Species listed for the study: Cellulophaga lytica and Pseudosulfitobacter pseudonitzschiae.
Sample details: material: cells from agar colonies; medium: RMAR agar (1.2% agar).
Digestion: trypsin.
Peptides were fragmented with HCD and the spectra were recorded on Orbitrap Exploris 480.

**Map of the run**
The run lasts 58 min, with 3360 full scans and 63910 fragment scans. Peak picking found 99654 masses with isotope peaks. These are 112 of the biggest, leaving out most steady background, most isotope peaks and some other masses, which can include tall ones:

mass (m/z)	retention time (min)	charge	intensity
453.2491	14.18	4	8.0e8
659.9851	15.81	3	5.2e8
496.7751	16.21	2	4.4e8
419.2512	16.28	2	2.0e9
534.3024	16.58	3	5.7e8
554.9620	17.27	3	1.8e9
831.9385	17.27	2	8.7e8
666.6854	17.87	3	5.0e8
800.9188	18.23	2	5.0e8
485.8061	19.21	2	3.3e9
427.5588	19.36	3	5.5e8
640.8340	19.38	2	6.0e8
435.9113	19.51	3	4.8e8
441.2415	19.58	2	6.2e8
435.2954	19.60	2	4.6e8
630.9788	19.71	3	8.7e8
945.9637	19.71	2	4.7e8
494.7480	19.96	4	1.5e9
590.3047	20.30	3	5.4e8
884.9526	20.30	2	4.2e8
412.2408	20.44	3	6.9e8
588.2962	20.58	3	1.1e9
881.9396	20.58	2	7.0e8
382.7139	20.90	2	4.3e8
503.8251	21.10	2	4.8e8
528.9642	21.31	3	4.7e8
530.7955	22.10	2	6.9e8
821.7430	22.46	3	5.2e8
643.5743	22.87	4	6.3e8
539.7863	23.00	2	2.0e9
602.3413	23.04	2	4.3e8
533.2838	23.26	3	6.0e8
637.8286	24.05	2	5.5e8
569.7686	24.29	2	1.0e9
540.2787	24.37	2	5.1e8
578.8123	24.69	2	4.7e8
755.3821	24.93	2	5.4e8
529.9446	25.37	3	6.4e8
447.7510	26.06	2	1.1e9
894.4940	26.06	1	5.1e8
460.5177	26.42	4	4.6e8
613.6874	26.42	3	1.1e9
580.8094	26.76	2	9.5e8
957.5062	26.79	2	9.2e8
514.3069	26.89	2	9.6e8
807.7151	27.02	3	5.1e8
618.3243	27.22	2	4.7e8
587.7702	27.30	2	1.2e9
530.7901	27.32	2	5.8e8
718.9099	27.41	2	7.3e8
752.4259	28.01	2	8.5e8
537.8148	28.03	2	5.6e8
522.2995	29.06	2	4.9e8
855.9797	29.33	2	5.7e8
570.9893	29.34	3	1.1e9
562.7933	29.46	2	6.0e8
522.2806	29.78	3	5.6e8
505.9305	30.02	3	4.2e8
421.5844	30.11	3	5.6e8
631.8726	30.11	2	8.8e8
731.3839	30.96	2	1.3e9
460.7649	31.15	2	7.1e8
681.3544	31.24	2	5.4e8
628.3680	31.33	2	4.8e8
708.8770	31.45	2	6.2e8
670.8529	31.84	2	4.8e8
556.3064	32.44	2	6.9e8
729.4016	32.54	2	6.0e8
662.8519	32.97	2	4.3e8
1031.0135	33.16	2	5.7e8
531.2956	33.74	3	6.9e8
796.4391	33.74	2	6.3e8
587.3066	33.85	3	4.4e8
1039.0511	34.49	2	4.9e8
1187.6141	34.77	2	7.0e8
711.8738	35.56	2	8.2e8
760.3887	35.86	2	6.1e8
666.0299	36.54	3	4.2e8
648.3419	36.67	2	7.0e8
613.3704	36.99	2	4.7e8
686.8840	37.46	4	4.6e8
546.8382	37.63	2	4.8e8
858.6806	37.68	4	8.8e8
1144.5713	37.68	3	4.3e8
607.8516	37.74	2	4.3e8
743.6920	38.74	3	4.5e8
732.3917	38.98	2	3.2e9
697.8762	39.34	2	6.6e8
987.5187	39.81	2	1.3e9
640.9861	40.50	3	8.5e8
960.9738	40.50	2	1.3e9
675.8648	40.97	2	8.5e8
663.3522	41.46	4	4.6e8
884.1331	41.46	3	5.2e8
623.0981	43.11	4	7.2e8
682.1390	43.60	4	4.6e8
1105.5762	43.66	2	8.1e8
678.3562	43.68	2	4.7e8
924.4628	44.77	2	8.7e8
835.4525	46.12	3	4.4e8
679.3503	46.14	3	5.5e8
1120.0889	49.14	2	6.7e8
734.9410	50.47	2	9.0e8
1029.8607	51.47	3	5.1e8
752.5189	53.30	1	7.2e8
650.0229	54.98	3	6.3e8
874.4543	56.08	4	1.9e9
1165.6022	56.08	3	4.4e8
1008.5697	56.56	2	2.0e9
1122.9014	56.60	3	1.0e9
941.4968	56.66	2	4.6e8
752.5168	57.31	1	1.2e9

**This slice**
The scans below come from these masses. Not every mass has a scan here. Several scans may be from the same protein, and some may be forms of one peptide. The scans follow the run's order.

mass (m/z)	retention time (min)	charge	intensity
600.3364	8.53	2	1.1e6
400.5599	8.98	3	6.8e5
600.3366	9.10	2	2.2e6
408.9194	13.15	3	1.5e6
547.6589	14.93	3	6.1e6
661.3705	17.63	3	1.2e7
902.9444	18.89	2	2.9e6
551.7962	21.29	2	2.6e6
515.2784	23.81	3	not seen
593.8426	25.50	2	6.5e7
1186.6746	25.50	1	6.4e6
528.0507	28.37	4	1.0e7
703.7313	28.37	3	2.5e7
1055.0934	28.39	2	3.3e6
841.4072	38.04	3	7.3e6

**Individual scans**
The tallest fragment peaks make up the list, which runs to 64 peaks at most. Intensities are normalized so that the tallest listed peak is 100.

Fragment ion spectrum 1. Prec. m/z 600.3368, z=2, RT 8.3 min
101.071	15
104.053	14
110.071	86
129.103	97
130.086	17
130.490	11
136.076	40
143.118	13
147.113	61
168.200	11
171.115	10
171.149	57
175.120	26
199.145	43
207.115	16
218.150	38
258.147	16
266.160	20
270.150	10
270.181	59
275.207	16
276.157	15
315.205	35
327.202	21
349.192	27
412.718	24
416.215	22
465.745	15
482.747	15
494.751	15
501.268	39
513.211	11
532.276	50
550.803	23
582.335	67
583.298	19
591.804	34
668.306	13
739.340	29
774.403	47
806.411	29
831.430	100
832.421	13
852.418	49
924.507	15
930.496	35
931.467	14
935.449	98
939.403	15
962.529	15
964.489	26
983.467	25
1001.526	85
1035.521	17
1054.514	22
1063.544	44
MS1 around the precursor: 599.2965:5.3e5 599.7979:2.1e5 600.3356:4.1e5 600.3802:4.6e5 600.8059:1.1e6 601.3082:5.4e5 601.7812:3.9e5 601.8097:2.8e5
Peptide: VVAVGPGTKDEK
Est. probability: 99%
Source protein: Co-chaperonin GroES (groES, F0RCC4)
Peaks accounted for:
m/z 147.113: y1 +K
m/z 276.157: y2 +E
m/z 774.403: y7
m/z 831.430: y8 +G
m/z 416.215: y8^2+
m/z 930.496: y9 +V
m/z 465.745: y9^2+
m/z 1001.526: y10 +A
m/z 501.268: y10^2+
m/z 550.803: y11^2+ +V
m/z 199.145: b2 +VV
m/z 270.181: b3 +A
m/z 924.507: b10
m/z 129.103: y1-H2O
m/z 130.086: y1-NH3
m/z 258.147: y2-H2O
m/z 171.149: a2
m/z 327.202: VAVG internal

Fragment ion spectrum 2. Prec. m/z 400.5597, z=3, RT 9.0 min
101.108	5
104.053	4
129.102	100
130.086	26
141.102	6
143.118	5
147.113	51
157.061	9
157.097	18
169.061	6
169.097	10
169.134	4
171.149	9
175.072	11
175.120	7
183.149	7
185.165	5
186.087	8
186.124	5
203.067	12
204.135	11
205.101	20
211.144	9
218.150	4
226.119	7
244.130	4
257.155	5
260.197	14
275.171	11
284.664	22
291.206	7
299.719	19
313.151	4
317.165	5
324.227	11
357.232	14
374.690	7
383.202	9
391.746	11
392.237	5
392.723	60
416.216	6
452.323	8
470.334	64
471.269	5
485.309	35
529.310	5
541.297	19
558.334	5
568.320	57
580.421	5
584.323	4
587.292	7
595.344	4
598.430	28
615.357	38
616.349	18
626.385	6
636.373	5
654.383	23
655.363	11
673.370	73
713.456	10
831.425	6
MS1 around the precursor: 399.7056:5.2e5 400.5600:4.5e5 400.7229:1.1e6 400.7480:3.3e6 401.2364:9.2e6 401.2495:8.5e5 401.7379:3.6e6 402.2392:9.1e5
The same neutral mass as scan 1, in a different charge state. Shared peaks include that scan's y1, y8 and y8^2+.
Peptide: VVAVGPGTKDEK
Est. probability: 60%
Source protein: Co-chaperonin GroES (groES, F0RCC4), if the peptide is right
Peaks accounted for:
m/z 147.113: y1 +K
m/z 831.425: y8
m/z 416.216: y8^2+
m/z 129.102: y1-H2O
m/z 130.086: y1-NH3
m/z 171.149: a2
m/z 101.108: K immonium
Likely interfering peptide: KGMPIGAK/2 at m/z 401.24, with b2 186.124, y2 218.150, y3 275.171, b3 317.165, y5 485.309, b6 584.323, y6 616.349, b7 655.363, y7 673.370

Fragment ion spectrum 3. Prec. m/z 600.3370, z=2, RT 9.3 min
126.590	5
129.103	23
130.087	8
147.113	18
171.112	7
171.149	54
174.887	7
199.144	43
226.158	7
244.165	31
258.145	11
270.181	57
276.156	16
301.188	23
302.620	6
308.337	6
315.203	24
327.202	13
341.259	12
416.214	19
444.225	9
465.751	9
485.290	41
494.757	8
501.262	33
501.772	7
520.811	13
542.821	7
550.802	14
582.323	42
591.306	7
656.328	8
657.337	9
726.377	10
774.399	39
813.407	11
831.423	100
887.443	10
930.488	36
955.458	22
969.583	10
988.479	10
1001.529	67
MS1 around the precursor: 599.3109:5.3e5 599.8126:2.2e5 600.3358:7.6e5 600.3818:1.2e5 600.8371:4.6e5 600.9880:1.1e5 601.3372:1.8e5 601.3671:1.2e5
The same precursor as scan 1. Recurring here: that scan's y7, y8, y8^2+, y9, y9^2+, y10, y10^2+ and y11^2+.
Peptide: VVAVGPGTKDEK
Est. probability: 99%
Source protein: Co-chaperonin GroES (groES, F0RCC4)
Peaks accounted for:
m/z 147.113: y1 +K
m/z 276.156: y2 +E
m/z 774.399: y7
m/z 831.423: y8 +G
m/z 416.214: y8^2+
m/z 930.488: y9 +V
m/z 465.751: y9^2+
m/z 1001.529: y10 +A
m/z 501.262: y10^2+
m/z 550.802: y11^2+ +V
m/z 199.144: b2 +VV
m/z 270.181: b3 +A
m/z 129.103: y1-H2O
m/z 130.087: y1-NH3
m/z 258.145: y2-H2O
m/z 813.407: y8-H2O
m/z 171.149: a2
m/z 171.112: VA internal
m/z 327.202: VAVG internal

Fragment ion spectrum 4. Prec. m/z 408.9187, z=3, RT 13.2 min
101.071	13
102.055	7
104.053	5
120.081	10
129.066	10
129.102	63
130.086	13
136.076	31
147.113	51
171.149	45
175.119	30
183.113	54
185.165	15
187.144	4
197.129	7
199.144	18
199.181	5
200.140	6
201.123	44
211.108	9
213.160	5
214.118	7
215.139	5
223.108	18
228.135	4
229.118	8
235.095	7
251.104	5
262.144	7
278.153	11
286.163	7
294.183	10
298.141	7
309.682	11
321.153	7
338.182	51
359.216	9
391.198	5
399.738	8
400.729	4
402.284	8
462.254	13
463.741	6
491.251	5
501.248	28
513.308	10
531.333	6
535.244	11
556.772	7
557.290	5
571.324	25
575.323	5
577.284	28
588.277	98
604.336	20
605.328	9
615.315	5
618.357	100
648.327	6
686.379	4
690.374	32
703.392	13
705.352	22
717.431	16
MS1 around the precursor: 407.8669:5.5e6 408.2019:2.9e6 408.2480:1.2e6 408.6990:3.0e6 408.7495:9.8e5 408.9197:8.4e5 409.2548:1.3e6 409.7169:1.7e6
Peptide: AKVNIKPLADR
Est. probability: 80%
Source protein: Co-chaperonin GroES (groES, F0RCC4), if the peptide is right
Peaks accounted for:
m/z 175.119: y1 +R
m/z 571.324: y5
m/z 286.163: y5^2+
m/z 513.308: y9^2+
m/z 200.140: b2 +AK
m/z 183.113: b2-NH3

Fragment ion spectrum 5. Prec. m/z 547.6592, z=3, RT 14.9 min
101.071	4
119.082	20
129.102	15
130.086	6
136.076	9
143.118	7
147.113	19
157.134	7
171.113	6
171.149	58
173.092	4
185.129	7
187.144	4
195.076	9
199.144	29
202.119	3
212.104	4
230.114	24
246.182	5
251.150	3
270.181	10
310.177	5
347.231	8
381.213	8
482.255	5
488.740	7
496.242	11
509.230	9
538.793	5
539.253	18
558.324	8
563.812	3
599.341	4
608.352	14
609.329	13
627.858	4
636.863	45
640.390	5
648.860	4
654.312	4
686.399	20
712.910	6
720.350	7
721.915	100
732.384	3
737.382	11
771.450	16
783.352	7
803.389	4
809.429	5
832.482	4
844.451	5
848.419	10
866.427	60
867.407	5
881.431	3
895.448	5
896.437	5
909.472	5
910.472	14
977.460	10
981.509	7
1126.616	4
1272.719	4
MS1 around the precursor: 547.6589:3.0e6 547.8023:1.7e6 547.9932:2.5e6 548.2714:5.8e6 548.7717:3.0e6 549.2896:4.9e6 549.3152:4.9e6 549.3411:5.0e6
Against scan 3, the neutral mass is about 441.30 Da heavier. Recurring here: scan 3's b2, b3 and y1. Moved by the same mass, divided by the ion's charge: that scan's y8 to 1272.719 (y12 here), y8^2+ to 636.863 (y12^2+ here), y9^2+ to 686.399 (y13^2+ here), y10^2+ to 721.915 (y14^2+ here), y11^2+ to 771.450 (y15^2+ here).
Peptide: VVAVGPGTKDEKITVK
Est. probability: 99%
Source protein: Co-chaperonin GroES (groES, F0RCC4)
Peaks accounted for:
m/z 147.113: y1 +K
m/z 246.182: y2 +V
m/z 347.231: y3 +T
m/z 832.482: y7
m/z 608.352: y11^2+
m/z 1272.719: y12 +G
m/z 636.863: y12^2+
m/z 686.399: y13^2+ +V
m/z 721.915: y14^2+ +A
m/z 771.450: y15^2+ +V
m/z 199.144: b2 +VV
m/z 270.181: b3 +A
m/z 129.102: y1-H2O
m/z 130.086: y1-NH3
m/z 599.341: y11-H2O^2+
m/z 627.858: y12-H2O^2+
m/z 712.910: y14-H2O^2+
m/z 171.149: a2
m/z 143.118: VA-CO internal
m/z 171.113: VA internal
m/z 212.104: GPG internal
Likely interfering peptide: TQEQLDAYK/2 at m/z 548.27, with b2 230.114, y2 310.177, y3 381.213, y4 496.242, y5 609.329, y6 737.382, y7 866.427

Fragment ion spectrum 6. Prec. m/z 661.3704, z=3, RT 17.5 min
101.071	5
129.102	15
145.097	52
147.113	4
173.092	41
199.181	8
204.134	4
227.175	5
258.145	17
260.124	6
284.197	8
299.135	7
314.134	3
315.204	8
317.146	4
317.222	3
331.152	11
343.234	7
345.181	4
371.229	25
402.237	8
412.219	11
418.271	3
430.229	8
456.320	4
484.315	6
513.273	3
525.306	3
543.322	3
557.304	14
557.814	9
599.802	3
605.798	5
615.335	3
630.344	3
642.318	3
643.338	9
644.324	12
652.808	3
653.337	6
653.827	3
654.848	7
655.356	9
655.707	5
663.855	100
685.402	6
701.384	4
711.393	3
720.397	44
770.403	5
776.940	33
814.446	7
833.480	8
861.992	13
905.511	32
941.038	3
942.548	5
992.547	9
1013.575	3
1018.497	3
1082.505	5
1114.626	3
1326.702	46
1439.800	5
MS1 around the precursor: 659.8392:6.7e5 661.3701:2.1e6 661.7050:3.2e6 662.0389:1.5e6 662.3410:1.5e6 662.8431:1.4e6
Peptide: TASGLIIPDTAKEKPQQGK
Est. probability: 99%
Source protein: Co-chaperonin GroES (groES, F0RCC4)
Peaks accounted for:
m/z 147.113: y1 +K
m/z 204.134: y2 +G
m/z 557.304: y5 +PQQ
m/z 685.402: y6 +K
m/z 814.446: y7 +E
m/z 942.548: y8 +K
m/z 1013.575: y9 +A
m/z 1114.626: y10 +T
m/z 557.814: y10^2+
m/z 615.335: y11^2+ +D
m/z 1326.702: y12 +P
m/z 663.855: y12^2+
m/z 1439.800: y13 +I
m/z 720.397: y13^2+
m/z 776.940: y14^2+ +I
m/z 833.480: y15^2+ +L
m/z 861.992: y16^2+ +G
m/z 905.511: y17^2+ +S
m/z 941.038: y18^2+ +A
m/z 173.092: b2 +TA
m/z 260.124: b3 +S
m/z 317.146: b4 +G
m/z 430.229: b5 +L
m/z 543.322: b6 +I
m/z 129.102: y1-H2O
m/z 654.848: y12-H2O^2+
m/z 711.393: y13-H2O^2+
m/z 299.135: b4-H2O
m/z 412.219: b5-H2O
m/z 525.306: b6-H2O
m/z 145.097: a2
m/z 402.237: a5
m/z 199.181: LI-CO internal
m/z 227.175: LI internal
m/z 258.145: KE internal
m/z 284.197: GLI internal
m/z 314.134: PDT internal
m/z 371.229: SGLI internal
m/z 101.071: Q immonium

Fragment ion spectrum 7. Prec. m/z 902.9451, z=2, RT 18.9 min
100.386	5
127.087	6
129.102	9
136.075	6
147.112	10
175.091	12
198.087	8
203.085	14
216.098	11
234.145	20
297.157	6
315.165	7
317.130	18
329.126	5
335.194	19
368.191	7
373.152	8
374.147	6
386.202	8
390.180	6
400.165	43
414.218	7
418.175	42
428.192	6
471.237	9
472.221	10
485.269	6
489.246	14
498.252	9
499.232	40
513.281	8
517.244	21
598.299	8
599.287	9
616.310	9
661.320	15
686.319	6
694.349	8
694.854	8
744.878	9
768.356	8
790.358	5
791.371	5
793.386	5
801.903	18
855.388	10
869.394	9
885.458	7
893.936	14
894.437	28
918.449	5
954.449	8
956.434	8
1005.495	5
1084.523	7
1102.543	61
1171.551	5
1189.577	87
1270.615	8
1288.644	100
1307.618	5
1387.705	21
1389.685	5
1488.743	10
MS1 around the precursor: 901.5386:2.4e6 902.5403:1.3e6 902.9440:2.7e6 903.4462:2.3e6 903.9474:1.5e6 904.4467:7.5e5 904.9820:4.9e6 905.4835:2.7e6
Peptide: KFGISTAGSSFHYMGSK
Est. probability: 35%
Source protein: NMT1/THI5 like protein (SULPSESMR1_01382, A0A221JZN2, Pseudosulfitobacter pseudonitzschiae), if the peptide is right
Peaks accounted for:
m/z 147.112: y1 +K
m/z 234.145: y2 +S
m/z 869.394: y7
m/z 956.434: y8 +S
m/z 129.102: y1-H2O
m/z 893.936: p-H2O^2+
m/z 894.437: p-NH3^2+
m/z 136.075: Y immonium

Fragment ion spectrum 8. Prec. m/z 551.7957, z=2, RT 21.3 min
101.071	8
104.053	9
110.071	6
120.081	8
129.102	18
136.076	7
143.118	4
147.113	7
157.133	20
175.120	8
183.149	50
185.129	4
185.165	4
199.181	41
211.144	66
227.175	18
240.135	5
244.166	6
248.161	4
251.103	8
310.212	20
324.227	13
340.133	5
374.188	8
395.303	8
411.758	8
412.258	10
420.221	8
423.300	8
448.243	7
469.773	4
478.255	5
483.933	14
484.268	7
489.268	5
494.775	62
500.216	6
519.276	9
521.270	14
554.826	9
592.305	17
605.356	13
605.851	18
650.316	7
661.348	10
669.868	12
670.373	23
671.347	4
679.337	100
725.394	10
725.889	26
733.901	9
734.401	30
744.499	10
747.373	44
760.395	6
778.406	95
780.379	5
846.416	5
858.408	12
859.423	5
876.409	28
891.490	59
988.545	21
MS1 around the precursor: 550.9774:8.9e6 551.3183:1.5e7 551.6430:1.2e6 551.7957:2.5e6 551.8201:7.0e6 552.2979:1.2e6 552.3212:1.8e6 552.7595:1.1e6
Peptide: LIEPMAAETK
Est. probability: 99%
Source protein: Co-chaperonin GroES (groES, F0RCC4)
Peaks accounted for:
m/z 147.113: y1 +K
m/z 248.161: y2 +T
m/z 448.243: y4 +AE
m/z 519.276: y5 +A
m/z 650.316: y6 +M
m/z 747.373: y7 +P
m/z 374.188: y7^2+
m/z 876.409: y8 +E
m/z 227.175: b2 +LI
m/z 129.102: y1-H2O
m/z 858.408: y8-H2O
m/z 199.181: a2
m/z 104.053: M immonium

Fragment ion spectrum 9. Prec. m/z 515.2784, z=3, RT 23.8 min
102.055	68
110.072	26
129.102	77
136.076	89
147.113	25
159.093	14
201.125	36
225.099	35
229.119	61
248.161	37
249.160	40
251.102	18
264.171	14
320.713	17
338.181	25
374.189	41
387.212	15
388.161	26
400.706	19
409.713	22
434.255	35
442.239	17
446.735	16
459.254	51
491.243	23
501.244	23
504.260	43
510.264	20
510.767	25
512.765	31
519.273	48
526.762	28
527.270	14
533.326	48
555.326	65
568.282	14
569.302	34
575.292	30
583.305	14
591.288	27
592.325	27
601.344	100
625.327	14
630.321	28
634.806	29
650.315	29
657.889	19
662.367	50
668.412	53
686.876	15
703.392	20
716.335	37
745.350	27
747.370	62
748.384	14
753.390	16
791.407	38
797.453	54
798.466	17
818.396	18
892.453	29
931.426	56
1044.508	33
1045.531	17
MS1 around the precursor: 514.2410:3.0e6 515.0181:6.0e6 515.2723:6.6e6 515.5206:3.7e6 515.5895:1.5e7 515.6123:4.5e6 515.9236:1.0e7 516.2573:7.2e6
Against scan 8, the neutral mass is about 441.24 Da heavier. Shared peaks include that scan's y1, y2, y5, y6, y7 and y7^2+. Moved by the same mass: scan 8's b2 to 668.412 (b6 here).
Peptide: ADRVLIEPMAAETK
Est. probability: 99%
Source protein: Co-chaperonin GroES (groES, F0RCC4)
Peaks accounted for:
m/z 147.113: y1 +K
m/z 248.161: y2 +T
m/z 519.273: y5 +AAE
m/z 650.315: y6 +M
m/z 747.370: y7 +P
m/z 374.189: y7^2+
m/z 442.239: b4
m/z 555.326: b5 +L
m/z 668.412: b6 +I
m/z 797.453: b7 +E
m/z 129.102: y1-H2O
m/z 592.325: y11-H2O^2+
m/z 102.055: E immonium

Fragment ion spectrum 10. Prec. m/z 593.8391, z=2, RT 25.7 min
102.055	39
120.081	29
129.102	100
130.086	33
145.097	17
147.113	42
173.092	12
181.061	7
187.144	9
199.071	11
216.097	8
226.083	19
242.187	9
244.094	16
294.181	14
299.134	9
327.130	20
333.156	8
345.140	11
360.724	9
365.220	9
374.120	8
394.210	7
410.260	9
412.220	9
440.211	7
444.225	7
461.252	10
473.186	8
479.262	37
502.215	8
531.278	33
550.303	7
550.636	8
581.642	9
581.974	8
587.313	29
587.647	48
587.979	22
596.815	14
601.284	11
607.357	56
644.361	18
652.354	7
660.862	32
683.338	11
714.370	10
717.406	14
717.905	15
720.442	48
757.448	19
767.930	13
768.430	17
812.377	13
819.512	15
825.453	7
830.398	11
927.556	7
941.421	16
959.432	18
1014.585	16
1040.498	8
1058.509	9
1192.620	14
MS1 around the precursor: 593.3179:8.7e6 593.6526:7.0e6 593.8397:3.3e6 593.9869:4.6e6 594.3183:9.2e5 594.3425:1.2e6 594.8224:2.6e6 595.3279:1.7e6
Compared with scan 6, the neutral mass is about 795.43 Da lighter. Recurring here: that scan's b2 and y1. Moved by the same mass: scan 6's y12 to 531.278 (y5 here), y13 to 644.361 (y6 here).
Peptide: TASGLIIPDTAK
Est. probability: 99%
Source protein: Co-chaperonin GroES (groES, F0RCC4)
Peaks accounted for:
m/z 147.113: y1 +K
m/z 531.278: y5
m/z 644.361: y6 +I
m/z 757.448: y7 +I
m/z 927.556: y9 +GL
m/z 1014.585: y10 +S
m/z 173.092: b2 +TA
m/z 129.102: y1-H2O
m/z 130.086: y1-NH3
m/z 299.134: b4-H2O
m/z 412.220: b5-H2O
m/z 145.097: a2
Likely interfering peptide: ENTLKDEEVIKNAFK/3 at m/z 593.32, with b2 244.094, y2 294.181, b3 345.140, y3 365.220, y4 479.262, y5 607.357, y6 720.442, y7 819.512, b8 959.432, b9 1058.509, y10 1192.620

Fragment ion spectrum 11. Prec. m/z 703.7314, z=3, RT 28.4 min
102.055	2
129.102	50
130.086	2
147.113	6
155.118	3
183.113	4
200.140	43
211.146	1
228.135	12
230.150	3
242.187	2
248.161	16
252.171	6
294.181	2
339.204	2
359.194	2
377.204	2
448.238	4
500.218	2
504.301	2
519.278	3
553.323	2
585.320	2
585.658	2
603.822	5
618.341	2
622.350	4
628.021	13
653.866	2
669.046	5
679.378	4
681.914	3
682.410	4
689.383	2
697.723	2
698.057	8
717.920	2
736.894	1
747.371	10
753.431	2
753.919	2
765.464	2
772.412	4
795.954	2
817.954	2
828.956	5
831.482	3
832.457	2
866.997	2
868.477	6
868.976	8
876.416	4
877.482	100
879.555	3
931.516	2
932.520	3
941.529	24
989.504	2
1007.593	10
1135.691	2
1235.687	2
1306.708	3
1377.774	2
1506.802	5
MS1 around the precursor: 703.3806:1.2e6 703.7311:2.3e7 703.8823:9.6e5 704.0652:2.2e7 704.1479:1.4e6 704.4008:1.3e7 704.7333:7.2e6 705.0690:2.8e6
Relative to scan 9, the neutral mass is about 565.36 Da heavier. The peaks in common include scan 9's y1, y2, y5 and y7. Shifted by that mass: scan 9's b4 to 1007.593 (b9 here).
Peptide: NIKPLADRVLIEPMAAETK
Est. probability: 99%
Source protein: Co-chaperonin GroES (groES, F0RCC4)
Peaks accounted for:
m/z 147.113: y1 +K
m/z 248.161: y2 +T
m/z 377.204: y3 +E
m/z 448.238: y4 +A
m/z 519.278: y5 +A
m/z 747.371: y7 +PM
m/z 876.416: y8 +E
m/z 989.504: y9 +I
m/z 679.378: y12^2+ +RVL
m/z 736.894: y13^2+ +D
m/z 772.412: y14^2+ +A
m/z 828.956: y15^2+ +L
m/z 877.482: y16^2+ +P
m/z 585.320: y16^3+
m/z 941.529: y17^2+ +K
m/z 628.021: y17^3+
m/z 228.135: b2 +NI
m/z 1007.593: b9
m/z 504.301: b9^2+
m/z 681.914: b12^2+ +LIE
m/z 795.954: b14^2+ +PM
m/z 831.482: b15^2+ +A
m/z 866.997: b16^2+ +A
m/z 931.516: b17^2+ +E
m/z 129.102: y1-H2O
m/z 130.086: y1-NH3
m/z 230.150: y2-H2O
m/z 359.194: y3-H2O
m/z 868.477: y16-H2O^2+
m/z 868.976: y16-NH3^2+
m/z 932.520: y17-H2O^2+
m/z 339.204: b3-NH3
m/z 200.140: a2
m/z 697.723: p-H2O^3+
m/z 698.057: p-NH3^3+
m/z 211.146: PL internal
m/z 242.187: IK internal
m/z 500.218: PMAAE internal
m/z 102.055: E immonium
m/z 585.658: y16^3+ isotope
m/z 682.410: b12^2+ isotope

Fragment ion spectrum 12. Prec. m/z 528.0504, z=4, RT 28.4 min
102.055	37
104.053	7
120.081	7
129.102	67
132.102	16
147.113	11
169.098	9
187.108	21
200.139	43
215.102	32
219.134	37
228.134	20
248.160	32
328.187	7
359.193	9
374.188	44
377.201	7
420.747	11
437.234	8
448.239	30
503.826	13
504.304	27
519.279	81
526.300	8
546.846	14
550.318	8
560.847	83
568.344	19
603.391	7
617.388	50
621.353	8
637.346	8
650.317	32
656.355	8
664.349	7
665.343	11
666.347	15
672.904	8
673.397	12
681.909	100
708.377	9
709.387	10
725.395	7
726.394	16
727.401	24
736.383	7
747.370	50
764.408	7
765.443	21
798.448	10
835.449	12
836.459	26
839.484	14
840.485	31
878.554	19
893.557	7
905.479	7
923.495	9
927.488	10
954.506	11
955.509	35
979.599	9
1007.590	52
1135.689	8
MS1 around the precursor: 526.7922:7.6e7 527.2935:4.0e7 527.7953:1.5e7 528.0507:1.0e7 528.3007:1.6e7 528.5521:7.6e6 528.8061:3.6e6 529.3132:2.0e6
Same neutral mass as scan 11, at another charge and at about the same time. Shared peaks include scan 11's b9^2+, b12^2+, y1, y2, y3, y4, y5 and y7.
Peptide: NIKPLADRVLIEPMAAETK
Est. probability: 99%
Source protein: Co-chaperonin GroES (groES, F0RCC4)
Peaks accounted for:
m/z 147.113: y1 +K
m/z 248.160: y2 +T
m/z 377.201: y3 +E
m/z 448.239: y4 +A
m/z 519.279: y5 +A
m/z 650.317: y6 +M
m/z 747.370: y7 +P
m/z 374.188: y7^2+
m/z 228.134: b2 +NI
m/z 1007.590: b9
m/z 504.304: b9^2+
m/z 560.847: b10^2+ +L
m/z 617.388: b11^2+ +I
m/z 681.909: b12^2+ +E
m/z 129.102: y1-H2O
m/z 359.193: y3-H2O
m/z 672.904: b12-H2O^2+
m/z 673.397: b12-NH3^2+
m/z 200.139: a2
m/z 979.599: a9
m/z 102.055: E immonium
m/z 104.053: M immonium

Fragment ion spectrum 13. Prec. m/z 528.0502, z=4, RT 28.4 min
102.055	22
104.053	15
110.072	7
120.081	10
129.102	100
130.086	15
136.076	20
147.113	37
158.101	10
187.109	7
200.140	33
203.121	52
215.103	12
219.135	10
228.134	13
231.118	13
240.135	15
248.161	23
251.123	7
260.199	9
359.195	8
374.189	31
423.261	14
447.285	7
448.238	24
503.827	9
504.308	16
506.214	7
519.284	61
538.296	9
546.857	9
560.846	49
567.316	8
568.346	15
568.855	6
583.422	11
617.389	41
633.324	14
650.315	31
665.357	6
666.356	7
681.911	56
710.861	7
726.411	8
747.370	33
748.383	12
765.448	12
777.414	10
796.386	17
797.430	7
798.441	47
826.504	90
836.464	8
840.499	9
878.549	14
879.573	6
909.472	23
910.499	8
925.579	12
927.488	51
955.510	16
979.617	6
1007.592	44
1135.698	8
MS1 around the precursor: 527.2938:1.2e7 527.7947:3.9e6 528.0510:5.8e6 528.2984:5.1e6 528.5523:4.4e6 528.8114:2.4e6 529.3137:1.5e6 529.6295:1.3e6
The same neutral mass as scan 11, at another charge and at about the same time. Shared peaks include scan 11's b9, b9^2+, b12^2+, y1, y2, y4, y5 and y7.
Peptide: NIKPLADRVLIEPMAAETK
Est. probability: 99%
Source protein: Co-chaperonin GroES (groES, F0RCC4)
Peaks accounted for:
m/z 147.113: y1 +K
m/z 248.161: y2 +T
m/z 448.238: y4 +AE
m/z 519.284: y5 +A
m/z 650.315: y6 +M
m/z 747.370: y7 +P
m/z 374.189: y7^2+
m/z 228.134: b2 +NI
m/z 1007.592: b9
m/z 504.308: b9^2+
m/z 560.846: b10^2+ +L
m/z 617.389: b11^2+ +I
m/z 681.911: b12^2+ +E
m/z 129.102: y1-H2O
m/z 130.086: y1-NH3
m/z 359.195: y3-H2O
m/z 200.140: a2
m/z 102.055: E immonium
m/z 104.053: M immonium

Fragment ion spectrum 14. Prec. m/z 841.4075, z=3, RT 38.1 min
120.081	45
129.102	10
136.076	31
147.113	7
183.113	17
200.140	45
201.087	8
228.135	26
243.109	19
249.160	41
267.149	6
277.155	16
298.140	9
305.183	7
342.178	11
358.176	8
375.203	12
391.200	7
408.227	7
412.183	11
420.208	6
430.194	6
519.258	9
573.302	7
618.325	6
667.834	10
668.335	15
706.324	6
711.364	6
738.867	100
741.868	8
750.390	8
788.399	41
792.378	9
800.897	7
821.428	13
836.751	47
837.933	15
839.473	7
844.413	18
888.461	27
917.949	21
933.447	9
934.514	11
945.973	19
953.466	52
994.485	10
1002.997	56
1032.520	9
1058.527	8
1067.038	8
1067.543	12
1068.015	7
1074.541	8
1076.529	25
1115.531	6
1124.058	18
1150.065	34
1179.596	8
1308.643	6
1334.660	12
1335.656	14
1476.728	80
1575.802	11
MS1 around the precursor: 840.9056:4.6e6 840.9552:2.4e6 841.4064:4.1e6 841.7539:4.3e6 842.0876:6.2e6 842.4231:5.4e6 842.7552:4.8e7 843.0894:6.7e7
Peptide: no confident match

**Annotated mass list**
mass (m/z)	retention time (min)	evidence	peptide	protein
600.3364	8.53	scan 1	VVAVGPGTKDEK	groES
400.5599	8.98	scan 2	VVAVGPGTKDEK (uncertain)	groES, if the peptide is right
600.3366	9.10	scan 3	VVAVGPGTKDEK	groES
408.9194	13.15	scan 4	AKVNIKPLADR (uncertain)	groES, if the peptide is right
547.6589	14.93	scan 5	VVAVGPGTKDEKITVK	groES
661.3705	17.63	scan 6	TASGLIIPDTAKEKPQQGK	groES
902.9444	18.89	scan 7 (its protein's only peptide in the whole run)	KFGISTAGSSFHYMGSK (only a guess)	NMT1/THI5 like protein (A0A221JZN2), if the peptide is right (rests on one peptide)
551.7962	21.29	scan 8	LIEPMAAETK	groES
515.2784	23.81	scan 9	ADRVLIEPMAAETK	groES
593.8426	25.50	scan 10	TASGLIIPDTAK	groES
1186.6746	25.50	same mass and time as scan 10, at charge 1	TASGLIIPDTAK	groES
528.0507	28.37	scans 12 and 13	NIKPLADRVLIEPMAAETK	groES
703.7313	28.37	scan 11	NIKPLADRVLIEPMAAETK	groES
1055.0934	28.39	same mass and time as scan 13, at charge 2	NIKPLADRVLIEPMAAETK	groES
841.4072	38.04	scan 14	not assigned	-

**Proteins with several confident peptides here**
- Scans 1, 3, 5, 6, 8, 9, 10, 11, 12 and 13: 7 peptides of Co-chaperonin GroES (groES, F0RCC4). These scans cover residues 5-58 of its 92 residues. Scans 2 and 4 may belong here too.